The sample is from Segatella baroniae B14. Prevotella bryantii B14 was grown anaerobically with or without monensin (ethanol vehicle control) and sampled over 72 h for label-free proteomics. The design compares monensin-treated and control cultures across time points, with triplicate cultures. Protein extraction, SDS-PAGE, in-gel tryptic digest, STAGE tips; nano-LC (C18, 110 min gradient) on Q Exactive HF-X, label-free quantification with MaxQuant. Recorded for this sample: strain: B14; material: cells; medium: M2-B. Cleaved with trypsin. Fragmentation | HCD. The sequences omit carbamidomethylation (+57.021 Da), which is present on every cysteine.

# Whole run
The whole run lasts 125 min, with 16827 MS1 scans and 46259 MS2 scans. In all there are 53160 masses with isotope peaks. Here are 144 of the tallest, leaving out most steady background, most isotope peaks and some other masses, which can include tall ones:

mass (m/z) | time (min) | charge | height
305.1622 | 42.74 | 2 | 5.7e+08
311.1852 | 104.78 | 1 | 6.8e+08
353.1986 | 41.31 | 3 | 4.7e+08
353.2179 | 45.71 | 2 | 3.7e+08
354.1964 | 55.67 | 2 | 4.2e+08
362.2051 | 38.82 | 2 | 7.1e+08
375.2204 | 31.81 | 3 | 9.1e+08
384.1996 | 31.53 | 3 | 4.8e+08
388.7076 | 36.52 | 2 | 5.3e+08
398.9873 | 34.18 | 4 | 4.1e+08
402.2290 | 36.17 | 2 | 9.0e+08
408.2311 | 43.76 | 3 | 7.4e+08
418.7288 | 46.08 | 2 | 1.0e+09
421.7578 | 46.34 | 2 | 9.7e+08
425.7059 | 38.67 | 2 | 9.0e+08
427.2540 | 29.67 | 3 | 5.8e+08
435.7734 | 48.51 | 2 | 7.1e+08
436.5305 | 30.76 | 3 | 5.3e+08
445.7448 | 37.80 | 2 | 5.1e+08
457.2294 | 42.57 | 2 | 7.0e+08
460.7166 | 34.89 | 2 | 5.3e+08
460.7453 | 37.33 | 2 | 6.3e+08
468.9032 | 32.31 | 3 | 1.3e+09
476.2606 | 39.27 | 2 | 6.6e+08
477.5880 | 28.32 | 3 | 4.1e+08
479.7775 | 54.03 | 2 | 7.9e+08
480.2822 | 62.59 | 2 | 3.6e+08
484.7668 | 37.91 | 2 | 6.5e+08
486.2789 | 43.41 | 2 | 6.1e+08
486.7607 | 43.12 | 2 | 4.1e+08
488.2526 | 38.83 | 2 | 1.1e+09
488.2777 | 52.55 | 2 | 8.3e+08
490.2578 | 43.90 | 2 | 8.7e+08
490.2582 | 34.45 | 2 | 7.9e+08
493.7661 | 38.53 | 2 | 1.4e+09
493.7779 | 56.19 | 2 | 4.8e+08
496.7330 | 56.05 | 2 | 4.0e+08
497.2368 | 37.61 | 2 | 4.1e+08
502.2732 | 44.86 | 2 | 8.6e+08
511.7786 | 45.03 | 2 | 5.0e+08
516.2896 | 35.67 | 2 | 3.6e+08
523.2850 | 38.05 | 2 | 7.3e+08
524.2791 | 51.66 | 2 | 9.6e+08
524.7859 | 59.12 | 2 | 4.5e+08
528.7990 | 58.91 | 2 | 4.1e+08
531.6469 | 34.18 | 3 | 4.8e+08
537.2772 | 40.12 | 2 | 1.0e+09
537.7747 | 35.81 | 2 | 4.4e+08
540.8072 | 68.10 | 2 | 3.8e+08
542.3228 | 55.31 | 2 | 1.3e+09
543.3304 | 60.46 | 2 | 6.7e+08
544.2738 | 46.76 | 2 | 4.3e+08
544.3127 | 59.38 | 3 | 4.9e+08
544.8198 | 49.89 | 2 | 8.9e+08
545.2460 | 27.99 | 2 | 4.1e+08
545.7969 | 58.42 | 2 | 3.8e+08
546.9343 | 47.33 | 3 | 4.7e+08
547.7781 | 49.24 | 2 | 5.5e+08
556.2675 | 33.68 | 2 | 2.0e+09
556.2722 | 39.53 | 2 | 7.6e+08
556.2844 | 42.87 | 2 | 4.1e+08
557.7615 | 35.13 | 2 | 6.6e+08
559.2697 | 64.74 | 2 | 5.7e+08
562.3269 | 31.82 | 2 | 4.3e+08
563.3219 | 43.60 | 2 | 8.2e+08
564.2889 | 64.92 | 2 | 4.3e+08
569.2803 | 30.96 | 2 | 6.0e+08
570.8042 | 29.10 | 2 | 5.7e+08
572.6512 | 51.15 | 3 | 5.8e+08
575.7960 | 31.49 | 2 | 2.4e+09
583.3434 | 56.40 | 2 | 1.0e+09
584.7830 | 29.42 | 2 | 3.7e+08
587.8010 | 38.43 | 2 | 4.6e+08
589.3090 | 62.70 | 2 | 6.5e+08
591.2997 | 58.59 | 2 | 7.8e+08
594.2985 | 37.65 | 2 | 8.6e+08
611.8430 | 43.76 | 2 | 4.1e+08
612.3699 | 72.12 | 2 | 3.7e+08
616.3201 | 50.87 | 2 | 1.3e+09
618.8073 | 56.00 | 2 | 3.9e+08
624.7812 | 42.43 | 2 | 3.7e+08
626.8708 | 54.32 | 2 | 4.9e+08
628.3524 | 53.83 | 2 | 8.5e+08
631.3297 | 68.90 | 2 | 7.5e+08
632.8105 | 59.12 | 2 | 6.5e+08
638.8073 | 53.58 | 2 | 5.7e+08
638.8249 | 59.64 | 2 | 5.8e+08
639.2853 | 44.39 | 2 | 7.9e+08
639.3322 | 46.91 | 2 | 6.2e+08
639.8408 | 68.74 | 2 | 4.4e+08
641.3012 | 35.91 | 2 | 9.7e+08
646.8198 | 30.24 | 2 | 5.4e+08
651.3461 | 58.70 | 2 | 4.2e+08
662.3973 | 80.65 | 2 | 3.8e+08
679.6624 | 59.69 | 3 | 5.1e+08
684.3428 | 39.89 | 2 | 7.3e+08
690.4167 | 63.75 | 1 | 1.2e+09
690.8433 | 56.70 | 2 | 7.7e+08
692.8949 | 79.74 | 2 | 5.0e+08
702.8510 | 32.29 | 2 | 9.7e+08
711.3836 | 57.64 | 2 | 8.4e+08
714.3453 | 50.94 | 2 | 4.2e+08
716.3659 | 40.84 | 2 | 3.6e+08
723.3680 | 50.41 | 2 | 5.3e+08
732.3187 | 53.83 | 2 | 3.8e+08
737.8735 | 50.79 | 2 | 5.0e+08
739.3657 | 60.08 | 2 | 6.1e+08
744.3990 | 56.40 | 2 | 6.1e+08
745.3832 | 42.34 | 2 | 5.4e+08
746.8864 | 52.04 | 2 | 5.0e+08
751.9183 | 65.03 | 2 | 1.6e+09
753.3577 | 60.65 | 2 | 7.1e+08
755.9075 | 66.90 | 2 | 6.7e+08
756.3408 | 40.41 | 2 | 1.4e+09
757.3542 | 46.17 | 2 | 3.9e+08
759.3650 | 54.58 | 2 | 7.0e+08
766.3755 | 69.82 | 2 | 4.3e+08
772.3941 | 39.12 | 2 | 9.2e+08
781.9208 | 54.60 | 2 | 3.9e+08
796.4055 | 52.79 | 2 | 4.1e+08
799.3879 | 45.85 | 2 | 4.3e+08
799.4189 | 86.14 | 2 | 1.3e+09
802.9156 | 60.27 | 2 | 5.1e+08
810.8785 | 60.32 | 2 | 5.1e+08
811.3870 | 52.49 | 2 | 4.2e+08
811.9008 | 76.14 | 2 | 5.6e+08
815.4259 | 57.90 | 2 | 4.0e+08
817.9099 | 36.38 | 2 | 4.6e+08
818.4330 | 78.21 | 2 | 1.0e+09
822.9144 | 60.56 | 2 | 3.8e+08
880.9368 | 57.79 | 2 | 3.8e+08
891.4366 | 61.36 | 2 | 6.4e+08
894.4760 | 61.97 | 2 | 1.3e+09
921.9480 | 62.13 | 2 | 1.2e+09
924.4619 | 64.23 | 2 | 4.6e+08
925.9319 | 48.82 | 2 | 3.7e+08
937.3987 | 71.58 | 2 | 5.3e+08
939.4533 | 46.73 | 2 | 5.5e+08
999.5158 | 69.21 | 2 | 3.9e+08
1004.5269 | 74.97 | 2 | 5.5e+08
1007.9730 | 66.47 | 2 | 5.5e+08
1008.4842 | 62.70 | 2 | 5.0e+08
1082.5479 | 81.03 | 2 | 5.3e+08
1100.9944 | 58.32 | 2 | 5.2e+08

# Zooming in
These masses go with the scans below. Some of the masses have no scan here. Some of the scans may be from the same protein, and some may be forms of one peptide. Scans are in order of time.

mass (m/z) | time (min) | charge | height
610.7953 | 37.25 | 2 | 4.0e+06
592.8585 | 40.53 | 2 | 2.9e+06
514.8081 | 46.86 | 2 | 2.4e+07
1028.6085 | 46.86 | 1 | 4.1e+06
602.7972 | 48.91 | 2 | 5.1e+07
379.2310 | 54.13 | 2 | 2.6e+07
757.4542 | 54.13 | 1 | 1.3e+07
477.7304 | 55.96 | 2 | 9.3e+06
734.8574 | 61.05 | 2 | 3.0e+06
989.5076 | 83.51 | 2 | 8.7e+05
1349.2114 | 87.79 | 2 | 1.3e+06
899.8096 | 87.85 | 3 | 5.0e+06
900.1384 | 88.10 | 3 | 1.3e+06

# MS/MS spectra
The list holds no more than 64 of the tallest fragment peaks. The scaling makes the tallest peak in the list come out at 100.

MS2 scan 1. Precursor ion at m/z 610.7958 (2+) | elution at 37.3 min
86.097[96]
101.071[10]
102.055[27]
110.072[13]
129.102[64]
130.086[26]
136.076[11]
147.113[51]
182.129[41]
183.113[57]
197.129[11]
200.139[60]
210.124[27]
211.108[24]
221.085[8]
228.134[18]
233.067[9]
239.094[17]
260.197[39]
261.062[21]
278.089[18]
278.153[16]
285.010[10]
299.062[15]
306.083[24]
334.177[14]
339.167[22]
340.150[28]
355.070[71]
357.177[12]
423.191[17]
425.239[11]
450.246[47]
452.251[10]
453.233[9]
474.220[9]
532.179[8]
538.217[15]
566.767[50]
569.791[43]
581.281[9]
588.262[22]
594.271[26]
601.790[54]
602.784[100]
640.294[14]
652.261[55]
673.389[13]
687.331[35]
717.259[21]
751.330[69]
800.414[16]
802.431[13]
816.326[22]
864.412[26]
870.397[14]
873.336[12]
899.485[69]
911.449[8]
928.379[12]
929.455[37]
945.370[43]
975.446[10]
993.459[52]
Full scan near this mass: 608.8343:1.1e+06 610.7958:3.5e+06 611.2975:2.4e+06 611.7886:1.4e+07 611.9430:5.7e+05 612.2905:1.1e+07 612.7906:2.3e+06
Explained peaks: {"86.10": "L/I immonium", "101.07": "a1", "102.06": "E immonium", "129.10": "y1-H2O", "130.09": "y1-NH3", "147.11": "y1", "200.14": "a2", "210.12": "b2-H2O", "211.11": "b2-NH3", "228.13": "b2", "339.17": "b3-H2O", "340.15": "b3-NH3", "357.18": "b3", "423.19": "y3", "452.25": "b4-H2O", "453.23": "b4-NH3", "474.22": "y4-CH4SO", "538.22": "y4", "588.26": "y5-CH4SO", "601.79": "precursor-H2O++", "652.26": "y5", "687.33": "y6-CH4SO", "751.33": "y6", "800.41": "y7-CH4SO", "864.41": "y7", "929.46": "y8-CH4SO", "975.45": "y8-H2O", "993.46": "y8"}
Rank 1: QVEIVNDM[Oxidation]EK
Conf.: near certain
Close rivals: none found
From: Multidrug resistance protein, FusA/NodT family (PBR_1678, D8DVS0, Segatella baroniae)

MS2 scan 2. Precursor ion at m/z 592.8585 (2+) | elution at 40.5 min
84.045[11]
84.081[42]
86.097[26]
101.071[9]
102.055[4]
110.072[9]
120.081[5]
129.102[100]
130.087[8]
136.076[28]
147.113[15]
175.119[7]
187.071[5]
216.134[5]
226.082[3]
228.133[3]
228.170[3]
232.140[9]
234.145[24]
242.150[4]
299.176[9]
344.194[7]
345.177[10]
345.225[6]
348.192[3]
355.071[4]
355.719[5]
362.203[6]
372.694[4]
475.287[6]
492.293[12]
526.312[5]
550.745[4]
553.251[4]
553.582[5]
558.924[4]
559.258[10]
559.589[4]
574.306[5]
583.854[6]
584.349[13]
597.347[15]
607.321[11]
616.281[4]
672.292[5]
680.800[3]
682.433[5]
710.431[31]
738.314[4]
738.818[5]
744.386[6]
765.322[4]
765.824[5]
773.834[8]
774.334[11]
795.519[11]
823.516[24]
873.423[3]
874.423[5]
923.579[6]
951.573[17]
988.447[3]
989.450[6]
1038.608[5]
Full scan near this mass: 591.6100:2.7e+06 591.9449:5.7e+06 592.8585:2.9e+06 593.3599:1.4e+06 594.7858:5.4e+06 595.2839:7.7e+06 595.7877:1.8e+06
Explained peaks: {"84.05": "Q-NH3 immonium", "84.08": "K-NH3 immonium", "86.10": "L/I immonium", "101.07": "Q immonium", "129.10": "y1-H2O", "130.09": "y1-NH3", "147.11": "y1", "216.13": "y2-H2O", "234.15": "y2", "299.18": "b6++", "344.19": "y3-H2O", "345.18": "y3-NH3", "355.72": "b7++", "362.20": "y3", "475.29": "y4", "526.31": "b5", "583.85": "precursor-H2O++", "584.35": "precursor-NH3++", "597.35": "b6", "682.43": "a7", "710.43": "b7", "795.52": "a8", "823.52": "b8", "923.58": "a9", "951.57": "b9", "1038.61": "b10"}
Rank 1: RAAQVALLQSK
Conf.: near certain
Close rivals: none found
From: Multidrug resistance protein, FusA/NodT family (PBR_1678, D8DVS0, Segatella baroniae)

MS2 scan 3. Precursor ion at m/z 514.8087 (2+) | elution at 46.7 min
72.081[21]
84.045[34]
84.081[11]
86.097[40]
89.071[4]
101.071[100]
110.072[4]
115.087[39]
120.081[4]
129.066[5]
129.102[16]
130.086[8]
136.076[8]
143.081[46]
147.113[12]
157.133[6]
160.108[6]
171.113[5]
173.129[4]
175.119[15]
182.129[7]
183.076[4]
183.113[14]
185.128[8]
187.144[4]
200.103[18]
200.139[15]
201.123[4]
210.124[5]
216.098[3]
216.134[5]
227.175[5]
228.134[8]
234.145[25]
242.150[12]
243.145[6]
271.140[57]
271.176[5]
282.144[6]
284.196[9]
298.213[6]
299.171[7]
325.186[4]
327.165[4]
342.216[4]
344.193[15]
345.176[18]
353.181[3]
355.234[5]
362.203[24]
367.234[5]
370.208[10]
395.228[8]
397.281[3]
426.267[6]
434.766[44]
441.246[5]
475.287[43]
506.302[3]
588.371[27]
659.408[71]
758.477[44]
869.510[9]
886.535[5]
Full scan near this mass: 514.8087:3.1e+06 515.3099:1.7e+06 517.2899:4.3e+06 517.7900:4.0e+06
Against scan 2, this peptide measures about 156.10 Da lighter. Recurring here: that scan's y1, y2, y3 and y4. Moved by the same mass: that scan's b5 to 370.21 (b4 here), b6 to 441.25 (b5 here).
Explained peaks: {"72.08": "V immonium", "84.05": "Q-NH3 immonium", "84.08": "K-NH3 immonium", "86.10": "L/I immonium", "101.07": "Q immonium", "115.09": "a2", "129.10": "y1-H2O", "130.09": "y1-NH3", "143.08": "b2", "147.11": "y1", "157.13": "int AL-CO", "171.11": "int VA", "185.13": "int AL", "200.10": "int AQ", "200.14": "int QV-CO", "216.10": "int QS", "216.13": "y2-H2O", "227.18": "int LL", "228.13": "int QV", "234.15": "y2", "242.15": "int LQ", "243.15": "a3", "271.14": "b3", "284.20": "int VAL", "298.21": "int ALL", "299.17": "int AQV", "342.22": "a4", "344.19": "y3-H2O", "345.18": "y3-NH3", "353.18": "b4-NH3", "355.23": "int LLQ", "362.20": "y3", "370.21": "b4", "397.28": "int VALL", "434.77": "y8-H2O++", "441.25": "b5", "475.29": "y4", "588.37": "y5", "659.41": "y6", "758.48": "y7", "869.51": "y8-NH3", "886.54": "y8"}
Rank 1: AAQVALLQSK
Conf.: near certain
Close rivals: none found
From: Multidrug resistance protein, FusA/NodT family (PBR_1678, D8DVS0, Segatella baroniae)

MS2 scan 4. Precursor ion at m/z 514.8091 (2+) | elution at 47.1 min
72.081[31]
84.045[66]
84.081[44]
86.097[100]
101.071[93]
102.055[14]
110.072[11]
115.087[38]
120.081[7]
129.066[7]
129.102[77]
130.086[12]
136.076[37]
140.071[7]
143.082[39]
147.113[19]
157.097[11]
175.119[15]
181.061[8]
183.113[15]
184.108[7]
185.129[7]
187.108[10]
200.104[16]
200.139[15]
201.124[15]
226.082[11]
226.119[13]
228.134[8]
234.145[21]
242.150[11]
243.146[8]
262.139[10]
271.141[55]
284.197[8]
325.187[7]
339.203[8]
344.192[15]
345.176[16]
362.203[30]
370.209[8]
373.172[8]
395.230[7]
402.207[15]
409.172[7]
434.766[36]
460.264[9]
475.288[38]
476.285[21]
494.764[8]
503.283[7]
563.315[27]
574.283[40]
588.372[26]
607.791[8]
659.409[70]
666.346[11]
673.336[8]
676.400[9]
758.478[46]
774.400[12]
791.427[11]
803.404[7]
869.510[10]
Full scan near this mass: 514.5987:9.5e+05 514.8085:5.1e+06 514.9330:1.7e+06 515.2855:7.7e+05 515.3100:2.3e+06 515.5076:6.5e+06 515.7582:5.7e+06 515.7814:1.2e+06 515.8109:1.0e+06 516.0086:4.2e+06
Same precursor as scan 3 and at about the same time. Recurring here: scan 3's b4, y1, y2, y3, y4, y5, y6 and y7.
Explained peaks: {"72.08": "V immonium", "84.05": "Q-NH3 immonium", "84.08": "K-NH3 immonium", "86.10": "L/I immonium", "101.07": "Q immonium", "115.09": "a2", "129.10": "y1-H2O", "130.09": "y1-NH3", "143.08": "b2", "147.11": "y1", "185.13": "int AL", "200.10": "int AQ", "200.14": "int QV-CO", "228.13": "int QV", "234.15": "y2", "242.15": "int LQ", "243.15": "a3", "271.14": "b3", "284.20": "int VAL", "344.19": "y3-H2O", "345.18": "y3-NH3", "362.20": "y3", "370.21": "b4", "434.77": "y8-H2O++", "475.29": "y4", "588.37": "y5", "659.41": "y6", "758.48": "y7", "869.51": "y8-NH3"}
Rank 1: AAQVALLQSK
Conf.: near certain
Close rivals: none found
From: Multidrug resistance protein, FusA/NodT family (PBR_1678, D8DVS0, Segatella baroniae)

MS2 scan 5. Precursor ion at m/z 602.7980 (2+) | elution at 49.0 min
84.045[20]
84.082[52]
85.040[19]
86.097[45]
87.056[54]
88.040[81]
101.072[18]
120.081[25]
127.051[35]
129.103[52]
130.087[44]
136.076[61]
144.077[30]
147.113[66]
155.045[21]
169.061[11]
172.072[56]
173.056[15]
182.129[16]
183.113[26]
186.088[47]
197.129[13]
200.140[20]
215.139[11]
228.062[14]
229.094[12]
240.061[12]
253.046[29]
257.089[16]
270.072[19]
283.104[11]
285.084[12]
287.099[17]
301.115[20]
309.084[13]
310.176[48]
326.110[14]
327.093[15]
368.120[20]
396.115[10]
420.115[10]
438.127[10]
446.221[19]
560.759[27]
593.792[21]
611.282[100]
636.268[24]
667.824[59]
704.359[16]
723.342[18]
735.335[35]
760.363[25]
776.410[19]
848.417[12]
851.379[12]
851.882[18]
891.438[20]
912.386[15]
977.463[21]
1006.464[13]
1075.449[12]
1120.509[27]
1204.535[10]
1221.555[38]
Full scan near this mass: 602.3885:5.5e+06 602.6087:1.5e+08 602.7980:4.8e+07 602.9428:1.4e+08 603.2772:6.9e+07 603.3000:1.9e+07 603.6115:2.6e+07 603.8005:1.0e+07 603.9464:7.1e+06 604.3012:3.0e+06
Relative to scan 1, this peptide measures about 16.00 Da lighter. The peaks in common include scan 1's y1. Moved by the same mass: that scan's y5 to 636.27, y6 to 735.34, y7 to 848.42, y8 to 977.46.
Explained peaks: {"84.05": "E-H2O immonium", "84.08": "K-NH3 immonium", "86.10": "L/I immonium", "87.06": "N immonium", "88.04": "D immonium", "101.07": "a1", "129.10": "y1-H2O", "130.09": "y1-NH3", "147.11": "y1", "200.14": "a2", "593.79": "precursor-H2O++", "636.27": "y5", "735.34": "y6", "848.42": "y7", "977.46": "y8"}
Rank 1: QVEIVNDMEK
Conf.: near certain
Close rivals: none found
From: Multidrug resistance protein, FusA/NodT family (PBR_1678, D8DVS0, Segatella baroniae)
Probable co-eluting peptide: NGDGQITNDDRYFYK (3+), giving b2 172.07, b3 287.10, y2 310.18, y5 776.41, y6 891.44, y7 1006.46, y8 1120.51, y9 1221.56

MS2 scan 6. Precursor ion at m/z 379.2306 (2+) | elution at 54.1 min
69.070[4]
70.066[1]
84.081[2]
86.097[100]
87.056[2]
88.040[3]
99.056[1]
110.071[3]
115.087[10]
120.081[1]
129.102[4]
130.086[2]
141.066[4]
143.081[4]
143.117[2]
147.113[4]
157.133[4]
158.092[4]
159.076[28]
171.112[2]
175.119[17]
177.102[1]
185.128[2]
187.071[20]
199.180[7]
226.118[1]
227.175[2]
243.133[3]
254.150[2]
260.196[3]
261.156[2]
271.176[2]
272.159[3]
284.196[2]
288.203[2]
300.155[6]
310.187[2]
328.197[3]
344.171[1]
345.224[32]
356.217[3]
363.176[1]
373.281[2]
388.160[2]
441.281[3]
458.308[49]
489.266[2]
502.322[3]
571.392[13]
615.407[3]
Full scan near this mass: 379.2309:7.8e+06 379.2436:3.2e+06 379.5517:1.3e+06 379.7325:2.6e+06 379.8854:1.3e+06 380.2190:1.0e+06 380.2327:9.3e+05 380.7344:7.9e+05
Explained peaks: {"86.10": "L/I immonium", "88.04": "a1", "143.12": "int LG-CO", "157.13": "int AI-CO", "158.09": "y1-NH3", "159.08": "a2", "171.11": "int LG", "175.12": "y1", "185.13": "int AI", "187.07": "b2", "199.18": "int IL-CO", "227.18": "int IL", "271.18": "y2-NH3", "272.16": "a3", "284.20": "int ILG", "288.20": "y2", "300.16": "b3", "328.20": "y3-NH3", "345.22": "y3", "441.28": "y4-NH3", "458.31": "y4", "571.39": "y5"}
Rank 1: DAILGIR
Conf.: near certain
Close rivals: none found
From: Multidrug resistance protein, FusA/NodT family (PBR_1678, D8DVS0, Segatella baroniae)

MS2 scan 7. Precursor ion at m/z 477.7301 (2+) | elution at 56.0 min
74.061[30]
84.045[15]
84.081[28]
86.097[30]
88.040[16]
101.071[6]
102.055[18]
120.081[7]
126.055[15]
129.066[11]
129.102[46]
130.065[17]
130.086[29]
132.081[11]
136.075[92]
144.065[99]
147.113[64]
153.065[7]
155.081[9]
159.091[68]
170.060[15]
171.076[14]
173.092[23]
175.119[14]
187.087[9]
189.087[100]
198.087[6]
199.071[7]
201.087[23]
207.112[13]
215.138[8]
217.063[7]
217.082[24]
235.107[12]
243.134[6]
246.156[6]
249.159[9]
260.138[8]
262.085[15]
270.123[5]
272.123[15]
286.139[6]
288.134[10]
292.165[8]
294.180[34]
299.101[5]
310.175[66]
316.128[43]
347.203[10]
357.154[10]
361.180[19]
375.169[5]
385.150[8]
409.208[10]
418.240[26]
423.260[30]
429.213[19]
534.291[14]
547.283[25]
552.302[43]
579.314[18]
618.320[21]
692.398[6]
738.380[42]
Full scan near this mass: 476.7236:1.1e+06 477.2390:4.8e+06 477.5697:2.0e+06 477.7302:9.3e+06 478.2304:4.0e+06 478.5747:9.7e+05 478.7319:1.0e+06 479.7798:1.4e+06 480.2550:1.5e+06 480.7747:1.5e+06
Explained peaks: {"74.06": "T immonium", "84.05": "E-H2O immonium", "84.08": "K-NH3 immonium", "86.10": "L/I immonium", "88.04": "a1", "102.06": "E immonium", "129.10": "y1-H2O", "130.09": "y1-NH3", "136.08": "Y immonium", "147.11": "y1", "159.09": "W immonium", "189.09": "a2", "199.07": "b2-H2O", "215.14": "int EI-CO", "217.08": "b2", "243.13": "int EI", "260.14": "int TW-CO", "270.12": "int TW-H2O", "288.13": "int TW", "292.17": "y2-H2O", "310.18": "y2", "316.13": "int WE", "361.18": "y5-NH3++", "375.17": "a3", "385.15": "b3-H2O", "423.26": "y3", "429.21": "int WEI", "534.29": "y4-H2O", "552.30": "y4", "738.38": "y5"}
Rank 1: DTWEIYK
Conf.: near certain
Close rivals: none found
From: Multidrug resistance protein, FusA/NodT family (PBR_1678, D8DVS0, Segatella baroniae)

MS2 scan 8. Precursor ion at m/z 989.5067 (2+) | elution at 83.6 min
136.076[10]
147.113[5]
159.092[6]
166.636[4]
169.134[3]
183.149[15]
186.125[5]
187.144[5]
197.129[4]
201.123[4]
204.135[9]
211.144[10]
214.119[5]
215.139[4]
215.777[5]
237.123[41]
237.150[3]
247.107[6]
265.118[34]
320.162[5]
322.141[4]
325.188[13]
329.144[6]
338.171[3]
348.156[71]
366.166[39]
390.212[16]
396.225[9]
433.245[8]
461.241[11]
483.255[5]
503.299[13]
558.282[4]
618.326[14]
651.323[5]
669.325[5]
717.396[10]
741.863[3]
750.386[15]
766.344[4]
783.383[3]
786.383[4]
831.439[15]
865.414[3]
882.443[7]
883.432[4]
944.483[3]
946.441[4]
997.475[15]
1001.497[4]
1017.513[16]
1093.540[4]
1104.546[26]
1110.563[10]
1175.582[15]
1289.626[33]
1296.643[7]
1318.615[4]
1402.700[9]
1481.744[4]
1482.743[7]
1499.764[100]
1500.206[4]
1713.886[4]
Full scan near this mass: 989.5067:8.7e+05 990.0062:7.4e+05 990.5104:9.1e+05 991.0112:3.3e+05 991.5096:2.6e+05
Explained peaks: {"136.08": "Y immonium", "147.11": "y1", "159.09": "W immonium", "183.15": "int LP-CO", "186.13": "y2-H2O", "187.14": "int TL-CO", "197.13": "int TL-H2O", "204.14": "y2", "211.14": "int LP", "214.12": "int NV", "215.14": "int TL", "237.12": "a2", "247.11": "b2-H2O", "265.12": "b2", "325.19": "int PIN", "329.14": "int NVD", "338.17": "a3", "348.16": "b3-H2O", "366.17": "b3", "390.21": "y3", "396.23": "int PINA", "461.24": "b4-H2O", "483.26": "int PINAS", "503.30": "y4", "618.33": "y5", "717.40": "y6", "741.86": "y13-NH3++", "750.39": "y13++", "831.44": "y7", "944.48": "b9-NH3", "1017.51": "y8", "1104.55": "y9", "1175.58": "y10", "1289.63": "y11", "1402.70": "y12", "1481.74": "y13-H2O", "1482.74": "y13-NH3", "1499.76": "y13", "1713.89": "y15"}
Rank 1: TYTLPINASWNVDLWGK
Conf.: near certain
Close rivals: none found
From: Multidrug resistance protein, FusA/NodT family (PBR_1678, D8DVS0, Segatella baroniae)

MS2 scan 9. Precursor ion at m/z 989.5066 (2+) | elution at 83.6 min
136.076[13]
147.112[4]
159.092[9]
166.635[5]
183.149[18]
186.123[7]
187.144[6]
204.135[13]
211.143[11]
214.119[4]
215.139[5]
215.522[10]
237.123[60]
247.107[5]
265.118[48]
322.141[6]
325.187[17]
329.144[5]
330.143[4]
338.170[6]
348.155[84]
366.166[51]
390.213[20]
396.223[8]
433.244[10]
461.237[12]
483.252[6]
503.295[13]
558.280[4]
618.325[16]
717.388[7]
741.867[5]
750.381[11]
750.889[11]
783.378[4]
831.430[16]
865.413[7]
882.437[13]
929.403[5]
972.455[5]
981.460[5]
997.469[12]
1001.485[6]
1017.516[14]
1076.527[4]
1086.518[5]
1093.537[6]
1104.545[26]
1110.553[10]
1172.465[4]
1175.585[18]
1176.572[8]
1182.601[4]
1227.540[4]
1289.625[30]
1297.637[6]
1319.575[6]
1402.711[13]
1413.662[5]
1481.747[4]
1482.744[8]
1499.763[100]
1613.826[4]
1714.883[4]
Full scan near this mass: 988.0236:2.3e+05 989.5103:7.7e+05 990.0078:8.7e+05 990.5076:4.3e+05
Same precursor as scan 8 and at about the same time. The peaks in common include that scan's y7, y8, y9, y10, y11, y12, y13 and y13++.
Explained peaks: {"136.08": "Y immonium", "147.11": "y1", "159.09": "W immonium", "183.15": "int LP-CO", "186.12": "y2-H2O", "187.14": "int TL-CO", "204.14": "y2", "211.14": "int LP", "214.12": "int NV", "215.14": "int TL", "237.12": "a2", "247.11": "b2-H2O", "265.12": "b2", "325.19": "int PIN", "329.14": "int NVD", "338.17": "a3", "348.16": "b3-H2O", "366.17": "b3", "390.21": "y3", "396.22": "int PINA", "461.24": "b4-H2O", "483.25": "int PINAS", "503.30": "y4", "618.33": "y5", "717.39": "y6", "741.87": "y13-NH3++", "750.38": "y13++", "750.89": "y13++ 13C", "831.43": "y7", "1017.52": "y8", "1104.55": "y9", "1175.59": "y10", "1289.63": "y11", "1402.71": "y12", "1481.75": "y13-H2O", "1482.74": "y13-NH3", "1499.76": "y13"}
Rank 1: TYTLPINASWNVDLWGK
Conf.: near certain
Close rivals: none found
From: Multidrug resistance protein, FusA/NodT family (PBR_1678, D8DVS0, Segatella baroniae)

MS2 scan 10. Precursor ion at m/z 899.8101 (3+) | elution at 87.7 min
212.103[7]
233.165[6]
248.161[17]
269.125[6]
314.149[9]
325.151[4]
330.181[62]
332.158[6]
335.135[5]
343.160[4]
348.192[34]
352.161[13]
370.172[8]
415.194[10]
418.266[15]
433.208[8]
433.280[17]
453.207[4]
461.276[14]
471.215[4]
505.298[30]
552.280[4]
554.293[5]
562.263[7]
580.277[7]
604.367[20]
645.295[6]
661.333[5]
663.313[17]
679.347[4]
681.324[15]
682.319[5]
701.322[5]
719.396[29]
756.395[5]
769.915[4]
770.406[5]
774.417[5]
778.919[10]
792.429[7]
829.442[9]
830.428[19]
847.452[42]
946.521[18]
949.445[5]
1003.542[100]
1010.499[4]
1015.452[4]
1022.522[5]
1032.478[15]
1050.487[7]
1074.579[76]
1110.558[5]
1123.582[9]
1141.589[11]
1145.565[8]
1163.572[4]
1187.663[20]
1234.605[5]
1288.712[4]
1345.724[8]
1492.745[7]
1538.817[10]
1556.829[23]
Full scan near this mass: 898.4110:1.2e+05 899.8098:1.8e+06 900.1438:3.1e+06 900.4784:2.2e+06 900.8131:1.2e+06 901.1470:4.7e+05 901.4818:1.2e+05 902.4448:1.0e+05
Explained peaks: {"212.10": "int PN", "248.16": "y2", "269.13": "int PNG", "314.15": "int PSF-H2O", "330.18": "b3-H2O", "332.16": "int PSF", "343.16": "int VQD", "348.19": "b3", "370.17": "int TPNG", "418.27": "y4", "433.21": "int PSFT", "433.28": "a4", "461.28": "b4", "505.30": "y5", "554.29": "int PNGTLA", "580.28": "int PSFTF", "604.37": "y6", "681.32": "int PSFTFT", "719.40": "y7", "769.92": "y16-H2O++", "770.41": "y16-NH3++", "774.42": "b7-H2O", "778.92": "y16++", "792.43": "b7", "829.44": "y17++", "830.43": "y8-NH3", "847.45": "y8", "946.52": "y9", "1003.54": "y10", "1074.58": "y11", "1110.56": "y22-NH3++", "1123.58": "b10-H2O", "1141.59": "b10", "1187.66": "y12", "1288.71": "y13", "1345.72": "y14", "1492.75": "b14-H2O", "1538.82": "y16-H2O", "1556.83": "y16"}
Rank 1: LSFLPSFTFTPNGTLAGVQDVSGITK
Conf.: near certain
Close rivals: none found
From: Multidrug resistance protein, FusA/NodT family (PBR_1678, D8DVS0, Segatella baroniae)

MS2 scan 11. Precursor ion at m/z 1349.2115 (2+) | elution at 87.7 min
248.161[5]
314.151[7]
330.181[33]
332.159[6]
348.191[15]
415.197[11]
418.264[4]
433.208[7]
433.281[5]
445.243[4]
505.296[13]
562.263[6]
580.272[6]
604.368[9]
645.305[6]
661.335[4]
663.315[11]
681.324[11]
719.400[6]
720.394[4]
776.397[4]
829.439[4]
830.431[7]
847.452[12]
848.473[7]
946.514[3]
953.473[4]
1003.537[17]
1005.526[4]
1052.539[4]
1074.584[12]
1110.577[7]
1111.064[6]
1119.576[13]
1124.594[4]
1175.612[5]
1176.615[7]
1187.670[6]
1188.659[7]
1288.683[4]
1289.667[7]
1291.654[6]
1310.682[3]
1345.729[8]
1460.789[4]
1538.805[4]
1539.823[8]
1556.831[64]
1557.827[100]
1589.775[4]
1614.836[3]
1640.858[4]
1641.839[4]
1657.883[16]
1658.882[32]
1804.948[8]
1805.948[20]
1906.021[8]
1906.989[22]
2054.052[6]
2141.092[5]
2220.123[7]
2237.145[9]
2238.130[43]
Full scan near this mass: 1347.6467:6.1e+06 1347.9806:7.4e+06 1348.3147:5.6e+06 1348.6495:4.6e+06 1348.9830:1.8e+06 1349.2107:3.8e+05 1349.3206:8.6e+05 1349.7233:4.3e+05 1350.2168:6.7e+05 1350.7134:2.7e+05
The same neutral mass as scan 10, at another charge and at about the same time. The peaks in common include that scan's y8, y9, y10, y11, y12, y14, y16 and y17++.
Explained peaks: {"248.16": "y2", "314.15": "int PSF-H2O", "330.18": "b3-H2O", "332.16": "int PSF", "348.19": "b3", "418.26": "y4", "433.21": "int PSFT", "445.24": "int SFLP", "505.30": "y5", "604.37": "y6", "681.32": "int PSFTFT", "719.40": "y7", "829.44": "y17++", "830.43": "y8-NH3", "847.45": "y8", "946.51": "y9", "1003.54": "y10", "1074.58": "y11", "1110.58": "y22-NH3++", "1175.61": "y23++", "1187.67": "y12", "1345.73": "y14", "1538.81": "y16-H2O", "1539.82": "y16-NH3", "1556.83": "y16", "1557.83": "y16 13C", "1640.86": "y17-NH3", "1657.88": "y17", "1804.95": "y18", "1906.02": "y19", "2220.12": "y22-NH3", "2237.15": "y22"}
Rank 1: LSFLPSFTFTPNGTLAGVQDVSGITK
Conf.: near certain
Close rivals: none found
From: Multidrug resistance protein, FusA/NodT family (PBR_1678, D8DVS0, Segatella baroniae)

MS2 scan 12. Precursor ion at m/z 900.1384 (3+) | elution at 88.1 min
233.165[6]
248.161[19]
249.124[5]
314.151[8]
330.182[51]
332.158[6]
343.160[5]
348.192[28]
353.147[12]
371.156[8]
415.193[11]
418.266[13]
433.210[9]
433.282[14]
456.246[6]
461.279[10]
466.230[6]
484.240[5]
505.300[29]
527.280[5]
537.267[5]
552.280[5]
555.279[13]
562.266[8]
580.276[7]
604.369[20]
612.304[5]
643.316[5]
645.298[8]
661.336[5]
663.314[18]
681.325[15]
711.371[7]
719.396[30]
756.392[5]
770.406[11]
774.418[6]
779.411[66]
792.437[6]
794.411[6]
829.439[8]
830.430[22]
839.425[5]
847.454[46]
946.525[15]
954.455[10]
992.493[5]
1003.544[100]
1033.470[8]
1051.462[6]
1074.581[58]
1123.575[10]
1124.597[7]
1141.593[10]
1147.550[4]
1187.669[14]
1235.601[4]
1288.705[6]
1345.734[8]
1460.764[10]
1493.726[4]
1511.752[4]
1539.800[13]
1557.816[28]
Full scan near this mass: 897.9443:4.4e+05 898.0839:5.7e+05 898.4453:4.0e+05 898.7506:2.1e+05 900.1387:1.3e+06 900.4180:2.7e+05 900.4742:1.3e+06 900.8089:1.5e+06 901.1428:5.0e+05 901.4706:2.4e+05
Relative to scan 10, this peptide measures about 0.98 Da heavier. Recurring here: that scan's y7, y8, y9, y10, y11, y12, y13 and y14. Moved by the same mass, divided by the ion's charge: scan 10's y16 to 1557.82, y16++ to 779.41.
Explained peaks: {"248.16": "y2", "249.12": "int FT", "314.15": "int PSF-H2O", "330.18": "b3-H2O", "332.16": "int PSF", "343.16": "int VQD", "348.19": "b3", "371.16": "int TPN[Deamidated]G", "418.27": "y4", "433.21": "int PSFT", "433.28": "a4", "461.28": "b4", "484.24": "int PN[Deamidated]GTL", "505.30": "y5", "555.28": "int PN[Deamidated]GTLA", "580.28": "int PSFTF", "604.37": "y6", "681.33": "int PSFTFT", "719.40": "y7", "770.41": "y16-H2O++", "774.42": "b7-H2O", "779.41": "y16++", "792.44": "b7", "829.44": "y8-H2O", "830.43": "y8-NH3", "847.45": "y8", "946.53": "y9", "1003.54": "y10", "1074.58": "y11", "1123.58": "b10-H2O", "1141.59": "b10", "1187.67": "y12", "1288.71": "y13", "1345.73": "y14", "1460.76": "y15", "1493.73": "b14-H2O", "1511.75": "b14", "1539.80": "y16-H2O", "1557.82": "y16"}
Rank 1: LSFLPSFTFTPN[Deamidated]GTLAGVQDVSGITK
Conf.: near certain
Close rivals: none found
From: Multidrug resistance protein, FusA/NodT family (PBR_1678, D8DVS0, Segatella baroniae)

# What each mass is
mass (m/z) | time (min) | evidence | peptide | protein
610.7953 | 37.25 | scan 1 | QVEIVNDM[Oxidation]EK | Multidrug resistance protein, FusA/NodT family (D8DVS0)
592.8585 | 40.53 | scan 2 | RAAQVALLQSK | Multidrug resistance protein, FusA/NodT family (D8DVS0)
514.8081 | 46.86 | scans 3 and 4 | AAQVALLQSK | Multidrug resistance protein, FusA/NodT family (D8DVS0)
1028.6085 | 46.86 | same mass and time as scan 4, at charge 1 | AAQVALLQSK | Multidrug resistance protein, FusA/NodT family (D8DVS0)
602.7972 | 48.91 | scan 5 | QVEIVNDMEK | Multidrug resistance protein, FusA/NodT family (D8DVS0)
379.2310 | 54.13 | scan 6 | DAILGIR | Multidrug resistance protein, FusA/NodT family (D8DVS0)
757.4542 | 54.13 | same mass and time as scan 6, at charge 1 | DAILGIR | Multidrug resistance protein, FusA/NodT family (D8DVS0)
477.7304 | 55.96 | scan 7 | DTWEIYK | Multidrug resistance protein, FusA/NodT family (D8DVS0)
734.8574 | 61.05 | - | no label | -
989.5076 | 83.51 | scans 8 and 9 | TYTLPINASWNVDLWGK | Multidrug resistance protein, FusA/NodT family (D8DVS0)
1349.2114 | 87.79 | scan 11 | LSFLPSFTFTPNGTLAGVQDVSGITK | Multidrug resistance protein, FusA/NodT family (D8DVS0)
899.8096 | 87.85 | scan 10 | LSFLPSFTFTPNGTLAGVQDVSGITK | Multidrug resistance protein, FusA/NodT family (D8DVS0)
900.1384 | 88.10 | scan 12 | LSFLPSFTFTPN[Deamidated]GTLAGVQDVSGITK | Multidrug resistance protein, FusA/NodT family (D8DVS0)

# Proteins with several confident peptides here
- Scans 1, 2, 3, 4, 5, 6, 7, 8, 9, 10, 11 and 12: 7 peptides of Multidrug resistance protein, FusA/NodT family (PBR_1678, D8DVS0, Segatella baroniae). These scans cover residues 102-144, 150-160, 187-196, 200-206 and 210-216 of its 464 residues.